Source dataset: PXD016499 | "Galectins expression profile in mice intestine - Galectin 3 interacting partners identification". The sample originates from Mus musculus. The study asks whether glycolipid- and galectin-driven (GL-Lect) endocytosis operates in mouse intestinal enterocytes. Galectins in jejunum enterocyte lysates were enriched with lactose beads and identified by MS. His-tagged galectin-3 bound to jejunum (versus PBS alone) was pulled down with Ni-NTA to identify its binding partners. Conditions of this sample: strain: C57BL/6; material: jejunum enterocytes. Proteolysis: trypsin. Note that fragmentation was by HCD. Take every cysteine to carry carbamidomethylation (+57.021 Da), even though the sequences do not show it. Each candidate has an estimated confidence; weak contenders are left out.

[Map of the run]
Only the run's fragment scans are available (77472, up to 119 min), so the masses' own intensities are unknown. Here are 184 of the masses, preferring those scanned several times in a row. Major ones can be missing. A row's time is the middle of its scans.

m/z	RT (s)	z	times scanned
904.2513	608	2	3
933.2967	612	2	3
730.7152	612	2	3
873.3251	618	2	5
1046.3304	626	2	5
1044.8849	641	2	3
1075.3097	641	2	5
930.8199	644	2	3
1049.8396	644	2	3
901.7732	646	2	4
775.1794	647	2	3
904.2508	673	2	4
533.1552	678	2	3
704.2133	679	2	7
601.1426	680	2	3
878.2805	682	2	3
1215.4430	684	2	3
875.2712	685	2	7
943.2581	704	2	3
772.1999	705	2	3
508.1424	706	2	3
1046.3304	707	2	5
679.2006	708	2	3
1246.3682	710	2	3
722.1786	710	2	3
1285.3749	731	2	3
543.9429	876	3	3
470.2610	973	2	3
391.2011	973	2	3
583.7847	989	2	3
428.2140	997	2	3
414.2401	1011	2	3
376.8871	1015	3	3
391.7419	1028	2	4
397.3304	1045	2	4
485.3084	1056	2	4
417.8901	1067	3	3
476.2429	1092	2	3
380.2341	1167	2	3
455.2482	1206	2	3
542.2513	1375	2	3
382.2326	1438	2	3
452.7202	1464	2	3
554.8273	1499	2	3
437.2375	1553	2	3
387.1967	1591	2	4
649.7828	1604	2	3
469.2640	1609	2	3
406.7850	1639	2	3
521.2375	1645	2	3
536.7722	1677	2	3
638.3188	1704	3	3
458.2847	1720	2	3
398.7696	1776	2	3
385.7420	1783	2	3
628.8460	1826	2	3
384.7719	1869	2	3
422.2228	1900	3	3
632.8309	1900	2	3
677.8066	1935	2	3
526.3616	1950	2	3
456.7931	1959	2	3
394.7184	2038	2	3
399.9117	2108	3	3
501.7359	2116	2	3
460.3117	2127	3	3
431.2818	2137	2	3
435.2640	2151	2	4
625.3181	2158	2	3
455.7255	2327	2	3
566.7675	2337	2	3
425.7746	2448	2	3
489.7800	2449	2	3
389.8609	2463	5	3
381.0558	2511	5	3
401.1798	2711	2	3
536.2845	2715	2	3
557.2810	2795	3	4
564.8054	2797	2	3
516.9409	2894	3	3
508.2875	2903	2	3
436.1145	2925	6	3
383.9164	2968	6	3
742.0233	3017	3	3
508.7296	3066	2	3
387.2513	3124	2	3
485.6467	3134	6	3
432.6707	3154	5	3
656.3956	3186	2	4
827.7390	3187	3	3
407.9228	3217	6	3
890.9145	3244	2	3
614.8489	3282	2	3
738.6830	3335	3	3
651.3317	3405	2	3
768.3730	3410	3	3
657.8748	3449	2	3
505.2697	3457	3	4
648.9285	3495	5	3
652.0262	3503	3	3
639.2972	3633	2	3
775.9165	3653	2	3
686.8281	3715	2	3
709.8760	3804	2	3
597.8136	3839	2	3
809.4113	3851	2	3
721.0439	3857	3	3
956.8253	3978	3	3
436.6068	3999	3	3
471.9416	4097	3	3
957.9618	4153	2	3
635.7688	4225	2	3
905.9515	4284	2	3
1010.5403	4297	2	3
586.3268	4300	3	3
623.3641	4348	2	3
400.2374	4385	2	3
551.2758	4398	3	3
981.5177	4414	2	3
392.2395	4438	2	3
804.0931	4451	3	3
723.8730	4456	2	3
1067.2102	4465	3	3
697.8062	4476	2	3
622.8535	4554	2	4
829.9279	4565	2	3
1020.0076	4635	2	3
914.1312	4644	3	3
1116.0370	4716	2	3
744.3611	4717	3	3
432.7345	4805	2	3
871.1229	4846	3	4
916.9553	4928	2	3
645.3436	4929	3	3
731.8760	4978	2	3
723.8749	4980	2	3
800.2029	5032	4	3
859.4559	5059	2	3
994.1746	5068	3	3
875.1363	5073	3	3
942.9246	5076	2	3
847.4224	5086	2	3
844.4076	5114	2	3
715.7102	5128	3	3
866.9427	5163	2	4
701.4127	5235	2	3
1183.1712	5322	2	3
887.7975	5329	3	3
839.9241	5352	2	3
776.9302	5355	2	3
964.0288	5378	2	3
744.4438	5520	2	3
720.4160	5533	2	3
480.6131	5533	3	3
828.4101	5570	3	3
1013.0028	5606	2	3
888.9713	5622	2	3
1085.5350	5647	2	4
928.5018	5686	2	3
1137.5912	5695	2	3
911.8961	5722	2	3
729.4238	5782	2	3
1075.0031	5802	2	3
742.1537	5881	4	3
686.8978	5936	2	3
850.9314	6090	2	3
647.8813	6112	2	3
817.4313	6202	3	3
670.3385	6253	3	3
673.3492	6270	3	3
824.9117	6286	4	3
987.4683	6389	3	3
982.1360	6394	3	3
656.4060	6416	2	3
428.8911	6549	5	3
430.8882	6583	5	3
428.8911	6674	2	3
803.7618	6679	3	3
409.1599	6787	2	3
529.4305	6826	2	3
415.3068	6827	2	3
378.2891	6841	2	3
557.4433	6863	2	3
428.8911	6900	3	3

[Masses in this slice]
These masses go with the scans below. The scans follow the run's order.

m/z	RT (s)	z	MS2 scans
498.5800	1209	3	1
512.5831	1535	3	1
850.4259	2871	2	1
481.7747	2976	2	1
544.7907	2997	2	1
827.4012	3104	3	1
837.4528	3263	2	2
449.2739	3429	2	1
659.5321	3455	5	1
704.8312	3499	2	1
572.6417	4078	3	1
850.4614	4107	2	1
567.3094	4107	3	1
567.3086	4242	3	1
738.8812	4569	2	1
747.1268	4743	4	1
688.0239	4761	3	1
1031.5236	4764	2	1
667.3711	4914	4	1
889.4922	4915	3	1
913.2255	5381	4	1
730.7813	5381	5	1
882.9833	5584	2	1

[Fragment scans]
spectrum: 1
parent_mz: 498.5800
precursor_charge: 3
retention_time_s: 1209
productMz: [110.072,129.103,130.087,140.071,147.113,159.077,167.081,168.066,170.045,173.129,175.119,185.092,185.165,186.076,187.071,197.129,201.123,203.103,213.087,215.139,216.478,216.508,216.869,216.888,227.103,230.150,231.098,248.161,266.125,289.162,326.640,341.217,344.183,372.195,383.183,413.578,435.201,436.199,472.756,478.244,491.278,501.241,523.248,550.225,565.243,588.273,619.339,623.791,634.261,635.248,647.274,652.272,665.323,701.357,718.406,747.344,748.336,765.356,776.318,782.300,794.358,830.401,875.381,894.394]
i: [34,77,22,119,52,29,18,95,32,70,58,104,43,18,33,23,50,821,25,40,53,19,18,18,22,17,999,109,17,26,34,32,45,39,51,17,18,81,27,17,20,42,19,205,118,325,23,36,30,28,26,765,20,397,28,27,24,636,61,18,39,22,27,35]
Marked peaks:
mz,ion
147.113,y(1) +K
248.161,y(2) +T
491.278,y(4) +KD
619.339,y(5) +Q
718.406,y(6) +V
472.756,y(8)^2+ +PE
435.201,b(3) +RYD
550.225,b(4) +D
647.274,b(5) +P
776.318,b(6) +E
875.381,b(7) +V
623.791,b(10)^2+ +QKD
129.103,y(1)-H2O
130.087,y(1)-NH3
230.150,y(2)-H2O
Leading candidate: RYDDPEVQKDTK (fairly confident)
Likely co-fragmented peptide: TEISEM[Oxidation]NR (2+), giving y(1) 175.119, b(2) 231.098, y(2) 289.162, b(3) 344.183, y(3) 436.199, y(4) 565.243, y(5) 652.272, y(6) 765.356, y(7) 894.394

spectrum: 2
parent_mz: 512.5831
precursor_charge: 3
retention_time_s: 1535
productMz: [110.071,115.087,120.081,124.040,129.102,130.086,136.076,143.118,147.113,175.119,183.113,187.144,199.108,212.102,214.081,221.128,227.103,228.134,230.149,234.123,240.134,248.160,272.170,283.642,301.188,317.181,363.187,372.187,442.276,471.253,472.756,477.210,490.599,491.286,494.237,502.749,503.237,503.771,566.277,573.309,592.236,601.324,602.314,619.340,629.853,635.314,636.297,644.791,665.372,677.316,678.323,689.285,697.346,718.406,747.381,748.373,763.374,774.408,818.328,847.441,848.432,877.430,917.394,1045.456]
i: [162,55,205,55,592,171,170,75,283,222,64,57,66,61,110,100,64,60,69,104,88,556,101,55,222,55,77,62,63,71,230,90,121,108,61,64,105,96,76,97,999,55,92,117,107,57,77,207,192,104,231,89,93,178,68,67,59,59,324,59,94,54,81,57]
Relative to scan 1, this peptide measures about 42.01 Da heavier. The peaks in common include scan 1's y(1), y(2), y(4), y(5), y(6) and y(8)^2+. Shifted by that mass: scan 1's b(3) to 477.210, b(4) to 592.236, b(5) to 689.285, b(6) to 818.328, b(7) to 917.394.
Marked peaks:
mz,ion
147.113,y(1) +K
248.160,y(2) +T
363.187,y(3) +D
491.286,y(4) +K
619.340,y(5) +Q
718.406,y(6) +V
847.441,y(7) +E
472.756,y(8)^2+ +P
477.210,b(3) +[Acetyl]-RYD
592.236,b(4) +D
689.285,b(5) +P
818.328,b(6) +E
917.394,b(7) +V
1045.456,b(8) +Q
644.791,b(10)^2+ +KD
129.102,y(1)-H2O
130.086,y(1)-NH3
230.149,y(2)-H2O
601.324,y(5)-H2O
602.314,y(5)-NH3
199.108,PE-CO internal
227.103,PE internal
228.134,VQ internal
372.187,QKD internal
471.253,VQKD internal
697.346,PEVQKD internal
136.076,immonium Y
Leading candidate: [Acetyl]-RYDDPEVQKDTK (leaning)

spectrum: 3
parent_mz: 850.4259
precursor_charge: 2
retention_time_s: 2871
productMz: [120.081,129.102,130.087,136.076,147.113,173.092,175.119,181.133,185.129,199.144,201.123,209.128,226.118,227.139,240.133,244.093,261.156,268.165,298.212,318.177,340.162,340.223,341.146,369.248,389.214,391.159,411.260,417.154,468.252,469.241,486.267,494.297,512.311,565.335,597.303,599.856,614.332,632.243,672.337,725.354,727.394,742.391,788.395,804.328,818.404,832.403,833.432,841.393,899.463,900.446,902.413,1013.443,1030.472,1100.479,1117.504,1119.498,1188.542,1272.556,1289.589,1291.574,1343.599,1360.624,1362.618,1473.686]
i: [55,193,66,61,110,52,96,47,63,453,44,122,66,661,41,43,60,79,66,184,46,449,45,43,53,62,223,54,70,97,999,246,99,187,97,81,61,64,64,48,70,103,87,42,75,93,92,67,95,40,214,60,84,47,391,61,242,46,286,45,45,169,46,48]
Marked peaks:
mz,ion
147.113,y(1) +K
261.156,y(2) +N
318.177,y(3) +G
389.214,y(4) +A
486.267,y(5) +P
742.391,y(7) +QQ
902.413,y(8) +C
1030.472,y(9) +Q
1117.504,y(10) +S
1188.542,y(11) +A
1289.589,y(12) +T
1360.624,y(13) +A
227.139,b(2) +[Acetyl]-AL
340.223,b(3) +L
411.260,b(4) +A
512.311,b(5) +T
129.102,y(1)-H2O
130.087,y(1)-NH3
469.241,y(5)-NH3
597.303,y(6)-NH3
725.354,y(7)-NH3
1013.443,y(9)-NH3
1100.479,y(10)-NH3
1272.556,y(12)-NH3
1343.599,y(13)-NH3
209.128,b(2)-H2O
494.297,b(5)-H2O
565.335,b(6)-H2O
199.144,a(2)
173.092,AT internal
185.129,LA internal
226.118,QP internal
298.212,LLA internal
340.162,PAGN internal
417.154,QCQ internal
Leading candidate: [Acetyl]-ALLATASQCQQPAGNK (fairly confident)

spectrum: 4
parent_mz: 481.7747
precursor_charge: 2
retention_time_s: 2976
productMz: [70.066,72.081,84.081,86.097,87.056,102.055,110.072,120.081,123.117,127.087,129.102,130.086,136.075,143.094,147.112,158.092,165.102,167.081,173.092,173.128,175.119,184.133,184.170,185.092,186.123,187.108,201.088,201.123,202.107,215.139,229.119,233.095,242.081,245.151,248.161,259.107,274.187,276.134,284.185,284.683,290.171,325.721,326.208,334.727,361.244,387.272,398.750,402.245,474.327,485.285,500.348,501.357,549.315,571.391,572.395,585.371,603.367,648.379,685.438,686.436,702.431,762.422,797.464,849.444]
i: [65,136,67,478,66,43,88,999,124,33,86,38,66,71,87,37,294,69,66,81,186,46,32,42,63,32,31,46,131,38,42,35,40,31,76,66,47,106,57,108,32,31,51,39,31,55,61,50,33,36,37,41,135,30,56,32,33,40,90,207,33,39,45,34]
Marked peaks:
mz,ion
175.119,y(1) +R
274.187,y(2) +V
402.245,y(4) +AG
549.315,y(5) +F
648.379,y(6) +V
762.422,y(7) +N
201.123,b(2) +LS
158.092,y(1)-NH3
173.128,a(2)
276.134,FAG internal
72.081,immonium V
86.097,immonium L/I
87.056,immonium N
120.081,immonium F
Leading candidate: LSNVFAGVR (confident)

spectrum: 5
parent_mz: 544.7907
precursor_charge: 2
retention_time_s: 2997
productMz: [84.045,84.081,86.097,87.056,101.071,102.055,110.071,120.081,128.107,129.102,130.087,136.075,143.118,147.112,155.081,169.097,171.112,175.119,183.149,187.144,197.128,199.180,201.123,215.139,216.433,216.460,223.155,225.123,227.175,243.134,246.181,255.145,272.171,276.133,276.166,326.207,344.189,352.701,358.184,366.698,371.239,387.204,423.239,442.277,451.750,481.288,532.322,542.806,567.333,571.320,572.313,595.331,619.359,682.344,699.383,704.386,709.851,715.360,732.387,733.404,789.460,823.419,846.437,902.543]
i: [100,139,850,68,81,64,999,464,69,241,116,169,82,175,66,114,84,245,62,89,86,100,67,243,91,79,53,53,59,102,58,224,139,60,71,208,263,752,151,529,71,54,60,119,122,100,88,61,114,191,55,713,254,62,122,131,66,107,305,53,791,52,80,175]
Marked peaks:
mz,ion
175.119,y(1) +R
371.239,y(3) +PV
442.277,y(4) +A
571.320,y(5) +E
699.383,y(6) +Q
243.134,b(2) +EL
682.344,y(6)-NH3
225.123,b(2)-H2O
102.055,a(1)
215.139,a(2)
84.045,immonium E-H2O
86.097,immonium L/I
101.071,immonium Q
120.081,immonium F
Leading candidate: ELFQEAPVR (fairly confident)
Likely co-fragmented peptide: RLPNNHIGISFIPR (3+), giving y(2) 272.171, b(4) 481.288, y(4) 532.322, b(5) 595.331, y(5) 619.359, b(6) 732.387, y(7) 789.460, y(8) 902.543

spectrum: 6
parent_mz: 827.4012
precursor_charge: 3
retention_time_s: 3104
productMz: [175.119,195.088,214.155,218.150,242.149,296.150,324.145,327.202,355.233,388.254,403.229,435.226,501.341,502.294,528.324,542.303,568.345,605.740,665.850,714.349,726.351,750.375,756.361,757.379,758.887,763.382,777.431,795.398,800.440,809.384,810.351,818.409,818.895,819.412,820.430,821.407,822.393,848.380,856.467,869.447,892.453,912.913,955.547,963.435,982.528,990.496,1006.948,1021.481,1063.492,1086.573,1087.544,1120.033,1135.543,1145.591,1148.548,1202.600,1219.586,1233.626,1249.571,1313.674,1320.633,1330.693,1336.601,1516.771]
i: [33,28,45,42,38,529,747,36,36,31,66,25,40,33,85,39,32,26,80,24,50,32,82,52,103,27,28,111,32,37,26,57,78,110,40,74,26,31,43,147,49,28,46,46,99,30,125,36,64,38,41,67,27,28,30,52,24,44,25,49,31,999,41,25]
Marked peaks:
mz,ion
175.119,y(1) +R
542.303,y(6)
714.349,y(8) +GD
726.351,y(16)^2+
848.380,y(18)^2+ +ED
912.913,y(19)^2+ +E
963.435,y(20)^2+ +T
1006.948,y(21)^2+ +S
1063.492,y(22)^2+ +L
1120.033,y(23)^2+ +L
242.149,b(2) +QI
355.233,b(3) +L
1219.586,y(13)-NH3
214.155,a(2)
821.407,precursor-H2O^3+
Leading candidate: QILLSTEEDSGAGPPRDGDGVPGGR (fairly confident)
Likely co-fragmented peptide: HWPFMVVNDAGRPK (2+), giving b(2) 324.145, y(5) 528.324, y(8) 856.467, y(10) 1086.573, y(12) 1330.693, y(13) 1516.771

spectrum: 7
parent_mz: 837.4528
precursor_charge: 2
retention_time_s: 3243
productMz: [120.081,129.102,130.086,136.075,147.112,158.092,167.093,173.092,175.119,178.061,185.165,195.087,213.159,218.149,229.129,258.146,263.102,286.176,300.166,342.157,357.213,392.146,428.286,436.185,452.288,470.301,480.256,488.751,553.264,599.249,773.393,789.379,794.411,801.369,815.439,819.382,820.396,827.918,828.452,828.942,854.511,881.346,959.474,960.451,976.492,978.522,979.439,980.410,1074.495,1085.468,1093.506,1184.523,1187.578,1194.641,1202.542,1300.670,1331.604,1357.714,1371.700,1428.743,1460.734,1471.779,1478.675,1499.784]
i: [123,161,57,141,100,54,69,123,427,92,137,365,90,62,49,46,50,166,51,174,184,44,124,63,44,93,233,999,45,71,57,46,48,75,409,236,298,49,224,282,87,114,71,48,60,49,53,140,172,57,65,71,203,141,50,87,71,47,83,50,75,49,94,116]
Marked peaks:
mz,ion
175.119,y(1) +R
480.256,y(4) +YAA
820.396,y(7) +PNE
976.492,y(8) +R
488.751,y(8)^2+
173.092,b(2) +TA
286.176,b(3) +L
357.213,b(4) +A
470.301,b(5) +L
854.511,b(8) +LDR
1194.641,b(11) +PNE
1357.714,b(12) +Y
1428.743,b(13) +A
1499.784,b(14) +A
158.092,y(1)-NH3
229.129,y(2)-NH3
300.166,y(3)-NH3
959.474,y(8)-NH3
1074.495,y(9)-NH3
1187.578,y(10)-NH3
1300.670,y(11)-NH3
1371.700,y(12)-NH3
452.288,b(5)-H2O
828.452,precursor-H2O^2+
828.942,precursor-NH3^2+
136.075,immonium Y
Leading candidate: TALALLDRPNEYAAR (confident)

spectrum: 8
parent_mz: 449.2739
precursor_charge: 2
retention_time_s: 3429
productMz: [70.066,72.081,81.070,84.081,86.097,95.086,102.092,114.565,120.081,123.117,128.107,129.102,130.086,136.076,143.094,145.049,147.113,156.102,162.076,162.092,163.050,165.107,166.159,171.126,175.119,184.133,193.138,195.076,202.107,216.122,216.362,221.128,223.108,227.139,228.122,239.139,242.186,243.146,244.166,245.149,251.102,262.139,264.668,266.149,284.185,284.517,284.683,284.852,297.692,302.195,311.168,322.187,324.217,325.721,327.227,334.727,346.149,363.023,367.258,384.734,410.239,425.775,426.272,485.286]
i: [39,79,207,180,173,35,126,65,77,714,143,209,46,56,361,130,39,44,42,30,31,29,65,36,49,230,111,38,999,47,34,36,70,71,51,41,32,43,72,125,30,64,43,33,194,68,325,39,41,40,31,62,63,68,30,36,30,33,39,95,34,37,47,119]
Marked peaks: no assignments
Leading candidate: no confident match

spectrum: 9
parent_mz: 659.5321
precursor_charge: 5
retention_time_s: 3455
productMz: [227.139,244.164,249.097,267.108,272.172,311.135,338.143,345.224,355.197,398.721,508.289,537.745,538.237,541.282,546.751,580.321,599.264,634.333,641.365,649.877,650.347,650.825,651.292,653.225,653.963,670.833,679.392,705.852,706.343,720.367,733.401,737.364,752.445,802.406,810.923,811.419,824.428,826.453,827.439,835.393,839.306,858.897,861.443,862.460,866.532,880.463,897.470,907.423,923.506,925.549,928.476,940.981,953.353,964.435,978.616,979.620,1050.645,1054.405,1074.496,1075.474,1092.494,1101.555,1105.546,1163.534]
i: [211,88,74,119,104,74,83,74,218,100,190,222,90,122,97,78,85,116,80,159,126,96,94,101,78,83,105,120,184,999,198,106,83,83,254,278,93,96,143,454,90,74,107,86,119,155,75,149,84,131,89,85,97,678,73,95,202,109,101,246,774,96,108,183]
Marked peaks: no assignments
Leading candidate: unidentified

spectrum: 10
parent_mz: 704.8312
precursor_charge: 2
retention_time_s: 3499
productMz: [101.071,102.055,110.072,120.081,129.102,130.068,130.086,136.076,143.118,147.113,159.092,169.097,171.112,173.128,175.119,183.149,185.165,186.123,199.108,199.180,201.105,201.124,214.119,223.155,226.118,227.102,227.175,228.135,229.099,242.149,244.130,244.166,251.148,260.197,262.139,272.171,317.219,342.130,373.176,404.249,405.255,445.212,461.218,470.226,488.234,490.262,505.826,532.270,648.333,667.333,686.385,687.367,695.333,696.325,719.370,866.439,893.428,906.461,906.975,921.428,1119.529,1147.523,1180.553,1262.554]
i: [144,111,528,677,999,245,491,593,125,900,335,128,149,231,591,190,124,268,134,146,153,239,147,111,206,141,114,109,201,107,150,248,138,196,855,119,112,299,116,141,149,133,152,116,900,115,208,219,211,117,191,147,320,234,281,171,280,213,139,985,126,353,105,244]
Marked peaks:
mz,ion
147.113,y(1) +K
262.139,y(2) +D
488.234,y(4) +PE
1180.553,y(9)
229.099,b(2) +[Delta:H(2)C(2)]-MA
532.270,b(4) +FR
695.333,b(5) +Y
921.428,b(7) +PE
461.218,b(7)^2+
1147.523,b(9) +PE
1262.554,b(10) +D
129.102,y(1)-H2O
130.086,y(1)-NH3
244.130,y(2)-H2O
373.176,y(3)-H2O
470.226,y(4)-H2O
130.068,a(1)
201.105,a(2)
667.333,a(5)
893.428,a(7)
1119.529,a(9)
696.325,precursor-NH3^2+
199.108,PE-CO internal
227.102,PE internal
342.130,PED internal
102.055,immonium E
120.081,immonium F
136.076,immonium Y
Leading candidate: [Delta:H(2)C(2)]-MAFRYPEPEDK (leaning)

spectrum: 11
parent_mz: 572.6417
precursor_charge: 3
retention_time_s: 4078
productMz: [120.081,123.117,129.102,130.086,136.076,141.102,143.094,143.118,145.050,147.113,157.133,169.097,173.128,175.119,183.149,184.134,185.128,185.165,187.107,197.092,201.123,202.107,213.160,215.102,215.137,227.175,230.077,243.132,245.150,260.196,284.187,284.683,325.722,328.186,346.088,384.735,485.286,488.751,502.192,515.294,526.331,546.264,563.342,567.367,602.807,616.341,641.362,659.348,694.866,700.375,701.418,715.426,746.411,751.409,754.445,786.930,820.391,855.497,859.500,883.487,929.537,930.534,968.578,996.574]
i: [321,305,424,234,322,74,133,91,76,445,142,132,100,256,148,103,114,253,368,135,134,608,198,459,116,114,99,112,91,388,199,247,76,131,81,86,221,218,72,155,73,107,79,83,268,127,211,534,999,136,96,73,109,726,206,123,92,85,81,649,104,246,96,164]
Compared with scan 7, this peptide measures about 42.01 Da heavier. The peaks in common include that scan's y(1), y(7) and y(8)^2+. Moved by the same mass: that scan's b(2) to 215.102, b(3) to 328.186.
Marked peaks:
mz,ion
175.119,y(1) +R
820.391,y(7)
488.751,y(8)^2+ +R
546.264,y(9)^2+ +D
602.807,y(10)^2+ +L
659.348,y(11)^2+ +L
694.866,y(12)^2+ +A
751.409,y(13)^2+ +L
786.930,y(14)^2+ +A
215.102,b(2) +[Acetyl]-TA
328.186,b(3) +L
197.092,b(2)-H2O
187.107,a(2)
136.076,immonium Y
Leading candidate: [Acetyl]-TALALLDRPNEYAAR (leaning)

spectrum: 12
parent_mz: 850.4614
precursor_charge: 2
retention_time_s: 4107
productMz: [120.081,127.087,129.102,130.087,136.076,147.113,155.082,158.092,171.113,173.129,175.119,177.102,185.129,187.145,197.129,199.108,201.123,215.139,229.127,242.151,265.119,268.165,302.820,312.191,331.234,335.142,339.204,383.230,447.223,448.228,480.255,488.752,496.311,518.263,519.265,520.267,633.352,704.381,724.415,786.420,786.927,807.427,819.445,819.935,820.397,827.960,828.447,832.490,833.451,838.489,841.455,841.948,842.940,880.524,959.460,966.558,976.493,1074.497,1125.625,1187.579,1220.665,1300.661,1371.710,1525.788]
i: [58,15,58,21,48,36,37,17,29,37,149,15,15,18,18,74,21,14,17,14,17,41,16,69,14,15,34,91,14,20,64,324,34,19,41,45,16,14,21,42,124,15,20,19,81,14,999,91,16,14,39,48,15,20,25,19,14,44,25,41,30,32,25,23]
Compared with scan 7, the neutral mass is about 26.02 Da heavier. The peaks in common include scan 7's y(1), y(4), y(7), y(8) and y(8)^2+. Moved by the same mass: that scan's b(2) to 199.108, b(3) to 312.191, b(4) to 383.230, b(5) to 496.311, b(8) to 880.524.
Marked peaks:
mz,ion
175.119,y(1) +R
480.255,y(4) +YAA
820.397,y(7) +PNE
976.493,y(8) +R
488.752,y(8)^2+
786.927,y(14)^2+
199.108,b(2) +[Delta:H(2)C(2)]-TA
312.191,b(3) +L
383.230,b(4) +A
496.311,b(5) +L
724.415,b(7) +LD
880.524,b(8) +R
1220.665,b(11) +PNE
1525.788,b(14) +YAA
158.092,y(1)-NH3
229.127,y(2)-NH3
959.460,y(8)-NH3
1074.497,y(9)-NH3
1187.579,y(10)-NH3
1300.661,y(11)-NH3
1371.710,y(12)-NH3
171.113,a(2)
841.455,precursor-H2O^2+
841.948,precursor-NH3^2+
185.129,AL internal
136.076,immonium Y
Leading candidate: [Delta:H(2)C(2)]-TALALLDRPNEYAAR (fairly confident)

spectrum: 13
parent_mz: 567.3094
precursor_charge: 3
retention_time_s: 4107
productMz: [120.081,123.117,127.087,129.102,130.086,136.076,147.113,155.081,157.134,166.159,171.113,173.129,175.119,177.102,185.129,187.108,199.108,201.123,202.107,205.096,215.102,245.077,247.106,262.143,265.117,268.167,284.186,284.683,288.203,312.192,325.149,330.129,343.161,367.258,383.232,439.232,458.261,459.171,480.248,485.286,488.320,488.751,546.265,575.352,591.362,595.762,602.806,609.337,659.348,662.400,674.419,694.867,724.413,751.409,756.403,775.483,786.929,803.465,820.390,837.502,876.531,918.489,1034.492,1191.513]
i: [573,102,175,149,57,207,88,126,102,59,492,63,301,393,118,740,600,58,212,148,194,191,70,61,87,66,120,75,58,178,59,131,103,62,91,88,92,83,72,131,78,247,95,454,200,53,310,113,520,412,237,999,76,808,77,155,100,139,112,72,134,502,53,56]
Marked peaks:
mz,ion
175.119,y(1) +R
820.390,y(7)
488.751,y(8)^2+ +R
546.265,y(9)^2+ +D
602.806,y(10)^2+ +L
659.348,y(11)^2+ +L
694.867,y(12)^2+ +A
751.409,y(13)^2+ +L
786.929,y(14)^2+ +A
199.108,b(2) +[Delta:H(2)C(2)]-TA
312.192,b(3) +L
383.232,b(4) +A
171.113,a(2)
157.134,AL-CO internal
185.129,AL internal
136.076,immonium Y
Leading candidate: [Delta:H(2)C(2)]-TALALLDRPNEYAAR (tentative)

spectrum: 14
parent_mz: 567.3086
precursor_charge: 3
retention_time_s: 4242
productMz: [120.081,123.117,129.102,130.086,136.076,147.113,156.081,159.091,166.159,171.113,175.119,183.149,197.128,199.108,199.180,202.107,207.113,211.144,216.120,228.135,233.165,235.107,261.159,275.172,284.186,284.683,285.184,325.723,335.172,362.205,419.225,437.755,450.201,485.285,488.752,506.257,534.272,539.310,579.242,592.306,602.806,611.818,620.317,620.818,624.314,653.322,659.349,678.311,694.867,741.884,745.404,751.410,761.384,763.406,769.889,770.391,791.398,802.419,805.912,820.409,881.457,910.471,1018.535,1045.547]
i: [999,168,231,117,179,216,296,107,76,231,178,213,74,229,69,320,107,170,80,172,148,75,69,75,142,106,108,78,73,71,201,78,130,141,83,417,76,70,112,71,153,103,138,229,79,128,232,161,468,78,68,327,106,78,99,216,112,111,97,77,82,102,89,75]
Marked peaks:
mz,ion
175.119,y(1) +R
488.752,y(8)^2+
602.806,y(10)^2+ +LD
659.349,y(11)^2+ +L
694.867,y(12)^2+ +A
751.410,y(13)^2+ +L
199.108,b(2) +[Delta:H(2)C(2)]-TA
763.406,b(14)^2+
171.113,a(2)
136.076,immonium Y
Leading candidate: [Delta:H(2)C(2)]-TALALLDRPNEYAAR (tentative)

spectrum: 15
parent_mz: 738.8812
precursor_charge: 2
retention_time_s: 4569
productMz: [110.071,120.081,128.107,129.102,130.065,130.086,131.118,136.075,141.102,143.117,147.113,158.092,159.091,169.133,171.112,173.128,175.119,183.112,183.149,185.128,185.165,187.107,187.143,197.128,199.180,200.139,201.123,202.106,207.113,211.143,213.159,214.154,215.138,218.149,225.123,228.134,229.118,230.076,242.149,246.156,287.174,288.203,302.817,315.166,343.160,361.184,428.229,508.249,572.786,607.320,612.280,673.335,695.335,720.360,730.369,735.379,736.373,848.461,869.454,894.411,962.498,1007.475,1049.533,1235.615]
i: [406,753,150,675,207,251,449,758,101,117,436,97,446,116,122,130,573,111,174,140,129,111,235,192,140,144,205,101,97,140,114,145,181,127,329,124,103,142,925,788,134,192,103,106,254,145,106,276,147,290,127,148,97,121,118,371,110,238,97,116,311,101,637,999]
Marked peaks:
mz,ion
175.119,y(1) +R
246.156,y(2) +A
361.184,y(3) +D
508.249,y(4) +F
607.320,y(5) +V
735.379,y(6) +Q
848.461,y(7) +L
962.498,y(8) +N
1049.533,y(9) +S
1235.615,y(10) +W
242.149,b(2) +IQ
428.229,b(3) +W
158.092,y(1)-NH3
673.335,y(11)-H2O^2+
225.123,b(2)-NH3
612.280,b(5)-NH3
214.154,a(2)
730.369,precursor-NH3^2+
200.139,NL-CO internal
228.134,NL internal
315.166,SNL internal
120.081,immonium F
159.091,immonium W
Leading candidate: IQWSNLQVFDAR (confident)

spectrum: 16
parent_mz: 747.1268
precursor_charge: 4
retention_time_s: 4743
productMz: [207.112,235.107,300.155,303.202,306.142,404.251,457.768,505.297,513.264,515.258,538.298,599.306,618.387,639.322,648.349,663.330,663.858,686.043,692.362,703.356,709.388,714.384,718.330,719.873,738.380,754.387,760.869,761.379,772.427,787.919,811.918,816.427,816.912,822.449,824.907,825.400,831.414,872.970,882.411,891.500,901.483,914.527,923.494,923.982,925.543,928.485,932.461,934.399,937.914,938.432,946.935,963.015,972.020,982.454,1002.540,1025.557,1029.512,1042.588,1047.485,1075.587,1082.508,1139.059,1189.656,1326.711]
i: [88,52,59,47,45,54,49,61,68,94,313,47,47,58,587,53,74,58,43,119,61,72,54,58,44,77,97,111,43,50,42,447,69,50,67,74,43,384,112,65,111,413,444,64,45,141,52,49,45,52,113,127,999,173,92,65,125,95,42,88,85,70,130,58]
Marked peaks:
mz,ion
1075.587,y(8)
538.298,y(8)^2+
639.322,y(10)^2+ +SD
703.356,y(11)^2+ +Q
760.869,y(12)^2+ +D
824.907,y(13)^2+ +Q
882.411,y(14)^2+ +D
946.935,y(15)^2+ +E
982.454,y(16)^2+ +A
1082.508,y(18)^2+ +SL
1139.059,y(19)^2+ +L
513.264,b(5)
709.388,b(7) +PV
937.914,y(15)-H2O^2+
938.432,y(15)-NH3^2+
692.362,b(7)-NH3
891.500,b(9)-H2O
Leading candidate: LGIDNPVLSLAEDQDQSDPWNLHRPR (fairly confident)

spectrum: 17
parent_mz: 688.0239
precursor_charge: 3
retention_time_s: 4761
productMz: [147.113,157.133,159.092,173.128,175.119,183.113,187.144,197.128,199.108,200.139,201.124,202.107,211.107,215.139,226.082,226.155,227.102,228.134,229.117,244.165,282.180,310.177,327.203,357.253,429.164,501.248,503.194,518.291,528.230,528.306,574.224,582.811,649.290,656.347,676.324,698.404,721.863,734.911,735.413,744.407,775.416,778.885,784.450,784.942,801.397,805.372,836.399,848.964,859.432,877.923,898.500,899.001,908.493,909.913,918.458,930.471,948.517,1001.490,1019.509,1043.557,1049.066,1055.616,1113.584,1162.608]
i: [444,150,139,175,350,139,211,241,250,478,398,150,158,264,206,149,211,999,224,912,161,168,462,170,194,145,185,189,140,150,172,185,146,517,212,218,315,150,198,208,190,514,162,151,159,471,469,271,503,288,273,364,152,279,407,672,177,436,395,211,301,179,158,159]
Marked peaks:
mz,ion
147.113,y(1) +K
244.165,y(2) +P
357.253,y(3) +L
744.407,y(6) +CNL
859.432,y(7) +D
930.471,y(8) +A
1043.557,y(9) +L
676.324,b(6)
805.372,b(7) +E
918.458,b(8) +L
1019.509,b(9) +T
226.155,y(2)-H2O
1001.490,b(9)-H2O
501.248,b(9)-H2O^2+
503.194,DCNL internal
Leading candidate: KFLDGDELTLADCNLLPK (confident)

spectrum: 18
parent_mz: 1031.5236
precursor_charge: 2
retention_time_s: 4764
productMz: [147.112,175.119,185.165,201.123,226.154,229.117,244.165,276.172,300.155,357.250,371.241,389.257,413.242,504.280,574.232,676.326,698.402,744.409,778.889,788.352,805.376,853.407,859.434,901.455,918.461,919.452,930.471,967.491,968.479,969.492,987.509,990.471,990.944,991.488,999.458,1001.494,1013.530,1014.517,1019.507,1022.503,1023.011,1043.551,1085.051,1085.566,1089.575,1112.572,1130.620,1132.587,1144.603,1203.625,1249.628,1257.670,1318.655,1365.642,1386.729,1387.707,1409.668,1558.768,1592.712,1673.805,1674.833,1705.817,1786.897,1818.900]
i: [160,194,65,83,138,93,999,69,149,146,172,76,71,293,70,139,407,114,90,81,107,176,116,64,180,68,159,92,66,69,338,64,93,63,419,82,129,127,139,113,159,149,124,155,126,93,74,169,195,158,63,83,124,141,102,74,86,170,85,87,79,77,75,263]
The same neutral mass as scan 17, at another charge and at about the same time. Shared peaks include scan 17's b(9), y(1), y(2), y(3), y(6), y(7), y(8) and y(9).
Marked peaks:
mz,ion
147.112,y(1) +K
244.165,y(2) +P
357.250,y(3) +L
744.409,y(6) +CNL
859.434,y(7) +D
930.471,y(8) +A
1043.551,y(9) +L
1144.603,y(10) +T
1257.670,y(11) +L
1386.729,y(12) +E
1558.768,y(14) +GD
1673.805,y(15) +D
1786.897,y(16) +L
967.491,y(17)^2+ +F
276.172,b(2) +KF
389.257,b(3) +L
504.280,b(4) +D
676.326,b(6) +GD
805.376,b(7) +E
918.461,b(8) +L
1019.507,b(9) +T
1132.587,b(10) +L
1203.625,b(11) +A
1318.655,b(12) +D
1592.712,b(14) +CN
1705.817,b(15) +L
853.407,b(15)^2+
1818.900,b(16) +L
226.154,y(2)-H2O
371.241,b(3)-H2O
788.352,b(7)-NH3
1001.494,b(9)-H2O
1023.011,precursor-NH3^2+
201.123,LD-CO internal
229.117,LD internal
300.155,LAD internal
Leading candidate: KFLDGDELTLADCNLLPK (fairly confident)

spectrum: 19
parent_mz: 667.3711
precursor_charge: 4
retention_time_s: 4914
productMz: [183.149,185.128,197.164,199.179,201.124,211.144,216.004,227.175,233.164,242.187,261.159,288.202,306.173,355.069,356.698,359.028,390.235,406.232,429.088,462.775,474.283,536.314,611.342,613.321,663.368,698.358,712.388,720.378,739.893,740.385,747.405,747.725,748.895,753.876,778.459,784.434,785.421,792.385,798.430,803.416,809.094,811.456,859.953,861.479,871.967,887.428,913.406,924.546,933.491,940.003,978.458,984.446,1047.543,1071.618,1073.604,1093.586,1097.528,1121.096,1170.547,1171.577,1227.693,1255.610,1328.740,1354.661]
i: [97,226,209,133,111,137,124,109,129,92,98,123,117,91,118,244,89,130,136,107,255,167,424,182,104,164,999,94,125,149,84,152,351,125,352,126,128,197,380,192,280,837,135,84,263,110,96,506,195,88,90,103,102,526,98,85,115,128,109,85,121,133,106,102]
Marked peaks:
mz,ion
288.202,y(2) +LR
474.283,y(3) +W
611.342,y(4) +H
306.173,y(4)^2+
712.388,y(5) +T
356.698,y(5)^2+
811.456,y(6) +V
406.232,y(6)^2+
924.546,y(7) +L
462.775,y(7)^2+
1071.618,y(8) +F
536.314,y(8)^2+
1227.693,y(10) +GV
1328.740,y(11) +T
940.003,y(16)^2+
1047.543,y(19)^2+ +GGT
1121.096,y(20)^2+ +F
747.725,y(20)^3+
785.421,y(21)^3+ +I
809.094,y(22)^3+ +A
242.187,b(2) +KI
613.321,b(12)^2+
720.378,b(14)^2+ +LT
748.895,b(15)^2+ +G
798.430,b(16)^2+ +V
871.967,b(17)^2+ +F
739.893,b(15)-H2O^2+
740.385,b(15)-NH3^2+
185.128,IA internal
201.124,VT internal
233.164,IF-CO internal
261.159,IF internal
Leading candidate: KIAIFGGTHGNELTGVFLVTHWLR (confident)

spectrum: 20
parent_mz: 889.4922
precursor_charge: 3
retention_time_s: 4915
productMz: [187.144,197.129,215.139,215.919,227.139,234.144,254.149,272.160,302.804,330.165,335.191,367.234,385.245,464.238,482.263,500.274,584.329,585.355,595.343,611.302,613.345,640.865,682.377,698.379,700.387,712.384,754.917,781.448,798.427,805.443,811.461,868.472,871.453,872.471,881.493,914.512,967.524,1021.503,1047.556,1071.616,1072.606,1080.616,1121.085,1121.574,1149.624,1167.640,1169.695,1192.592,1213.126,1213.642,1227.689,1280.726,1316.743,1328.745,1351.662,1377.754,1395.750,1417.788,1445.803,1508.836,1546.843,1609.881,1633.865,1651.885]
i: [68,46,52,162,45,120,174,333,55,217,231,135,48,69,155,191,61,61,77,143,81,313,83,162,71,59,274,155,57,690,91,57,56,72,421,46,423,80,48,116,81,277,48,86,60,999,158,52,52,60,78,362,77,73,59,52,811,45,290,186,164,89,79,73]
The same neutral mass as scan 19, at another charge and at about the same time. The peaks in common include scan 19's b(16)^2+, y(5), y(6), y(8), y(10), y(11), y(19)^2+ and y(20)^2+.
Marked peaks:
mz,ion
712.384,y(5)
811.461,y(6) +V
1071.616,y(8) +FL
1227.689,y(10) +GV
1328.745,y(11) +T
1047.556,y(19)^2+
1121.085,y(20)^2+ +F
1213.126,y(22)^2+ +AI
798.427,b(16)^2+
Leading candidate: KIAIFGGTHGNELTGVFLVTHWLR (fairly confident)

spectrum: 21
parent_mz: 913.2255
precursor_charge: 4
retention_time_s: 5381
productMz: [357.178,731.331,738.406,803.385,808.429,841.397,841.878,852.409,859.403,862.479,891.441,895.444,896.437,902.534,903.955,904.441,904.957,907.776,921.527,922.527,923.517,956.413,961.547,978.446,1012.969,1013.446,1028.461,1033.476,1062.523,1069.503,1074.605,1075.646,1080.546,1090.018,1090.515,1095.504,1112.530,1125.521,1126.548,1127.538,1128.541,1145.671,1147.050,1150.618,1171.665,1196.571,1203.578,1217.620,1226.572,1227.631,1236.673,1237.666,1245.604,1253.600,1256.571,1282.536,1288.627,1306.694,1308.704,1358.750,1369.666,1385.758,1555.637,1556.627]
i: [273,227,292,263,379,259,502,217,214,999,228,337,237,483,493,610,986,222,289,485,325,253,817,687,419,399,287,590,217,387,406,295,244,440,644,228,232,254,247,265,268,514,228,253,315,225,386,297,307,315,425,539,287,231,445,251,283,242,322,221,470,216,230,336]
Marked peaks:
mz,ion
862.479,y(7)
961.547,y(8) +V
1145.671,y(10) +AI
1033.476,b(17)^2+
1090.018,b(18)^2+ +I
1203.578,b(20)^2+ +LN
1288.627,b(22)^2+ +VA
1090.515,b(18)^2+ isotope
Leading candidate: SMETHIIHTFKEDFYGEILNVAIVGYLRPEK (tentative)

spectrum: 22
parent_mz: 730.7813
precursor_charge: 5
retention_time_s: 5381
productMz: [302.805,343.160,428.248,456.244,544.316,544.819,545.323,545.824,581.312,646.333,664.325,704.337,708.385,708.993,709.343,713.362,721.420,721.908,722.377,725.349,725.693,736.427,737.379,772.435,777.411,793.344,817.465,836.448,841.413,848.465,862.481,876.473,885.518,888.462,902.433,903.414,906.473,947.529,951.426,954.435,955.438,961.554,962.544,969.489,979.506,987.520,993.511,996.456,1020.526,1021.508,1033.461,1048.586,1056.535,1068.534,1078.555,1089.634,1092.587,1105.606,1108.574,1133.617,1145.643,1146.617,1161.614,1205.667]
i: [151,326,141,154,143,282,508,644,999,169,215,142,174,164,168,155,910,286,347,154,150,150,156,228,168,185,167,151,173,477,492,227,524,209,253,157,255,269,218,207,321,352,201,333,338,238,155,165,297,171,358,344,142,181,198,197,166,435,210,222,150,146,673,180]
Marked peaks:
mz,ion
862.481,y(7)
961.554,y(8) +V
736.427,y(13)^2+
1033.461,b(17)^2+
Leading candidate: SMETHIIHTFKEDFYGEILNVAIVGYLRPEK (tentative)

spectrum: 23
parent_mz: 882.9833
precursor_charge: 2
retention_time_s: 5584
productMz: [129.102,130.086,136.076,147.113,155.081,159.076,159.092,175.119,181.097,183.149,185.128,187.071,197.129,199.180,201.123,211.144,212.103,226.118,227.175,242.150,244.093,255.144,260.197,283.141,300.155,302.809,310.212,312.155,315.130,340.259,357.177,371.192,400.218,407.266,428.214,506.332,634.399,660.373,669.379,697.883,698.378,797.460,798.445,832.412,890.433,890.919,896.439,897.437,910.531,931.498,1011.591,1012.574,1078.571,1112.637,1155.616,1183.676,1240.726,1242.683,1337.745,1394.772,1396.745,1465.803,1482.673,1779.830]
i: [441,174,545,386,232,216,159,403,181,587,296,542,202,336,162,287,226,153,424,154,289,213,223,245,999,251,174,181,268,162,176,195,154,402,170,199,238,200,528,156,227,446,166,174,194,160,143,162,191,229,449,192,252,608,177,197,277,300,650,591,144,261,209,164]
Marked peaks:
mz,ion
147.113,y(1) +K
260.197,y(2) +I
407.266,y(3) +F
506.332,y(4) +V
634.399,y(5) +Q
797.460,y(6) +Y
910.531,y(7) +L
1011.591,y(8) +T
1112.637,y(9) +T
1183.676,y(10) +A
1337.745,y(12) +PG
669.379,y(12)^2+
1394.772,y(13) +G
697.883,y(13)^2+
1465.803,y(14) +A
187.071,b(2) +DA
300.155,b(3) +L
371.192,b(4) +A
428.214,b(5) +G
129.102,y(1)-H2O
130.086,y(1)-NH3
660.373,y(12)-H2O^2+
159.076,a(2)
400.218,a(5)
155.081,GP internal
185.128,AL internal
212.103,GPG internal
226.118,AGP internal
242.150,LAG internal
283.141,AGPG internal
136.076,immonium Y
Leading candidate: DALAGPGATTLYQVFIK (confident)

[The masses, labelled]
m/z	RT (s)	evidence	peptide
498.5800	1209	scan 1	RYDDPEVQKDTK
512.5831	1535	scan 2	[Acetyl]-RYDDPEVQKDTK (uncertain)
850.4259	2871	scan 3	[Acetyl]-ALLATASQCQQPAGNK
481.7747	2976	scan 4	LSNVFAGVR
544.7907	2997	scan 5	ELFQEAPVR
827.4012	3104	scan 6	QILLSTEEDSGAGPPRDGDGVPGGR
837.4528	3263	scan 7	TALALLDRPNEYAAR
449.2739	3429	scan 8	unknown
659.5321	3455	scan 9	unknown
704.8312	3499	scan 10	[Delta:H(2)C(2)]-MAFRYPEPEDK (uncertain)
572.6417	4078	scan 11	[Acetyl]-TALALLDRPNEYAAR (uncertain)
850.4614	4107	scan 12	[Delta:H(2)C(2)]-TALALLDRPNEYAAR
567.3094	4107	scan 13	[Delta:H(2)C(2)]-TALALLDRPNEYAAR (only a guess)
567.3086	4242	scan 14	[Delta:H(2)C(2)]-TALALLDRPNEYAAR (only a guess)
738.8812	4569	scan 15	IQWSNLQVFDAR
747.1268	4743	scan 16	LGIDNPVLSLAEDQDQSDPWNLHRPR
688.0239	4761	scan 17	KFLDGDELTLADCNLLPK
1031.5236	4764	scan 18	KFLDGDELTLADCNLLPK
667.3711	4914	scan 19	KIAIFGGTHGNELTGVFLVTHWLR
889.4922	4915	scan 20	KIAIFGGTHGNELTGVFLVTHWLR
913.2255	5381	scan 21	SMETHIIHTFKEDFYGEILNVAIVGYLRPEK (uncertain)
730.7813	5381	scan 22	SMETHIIHTFKEDFYGEILNVAIVGYLRPEK (uncertain)
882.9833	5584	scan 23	DALAGPGATTLYQVFIK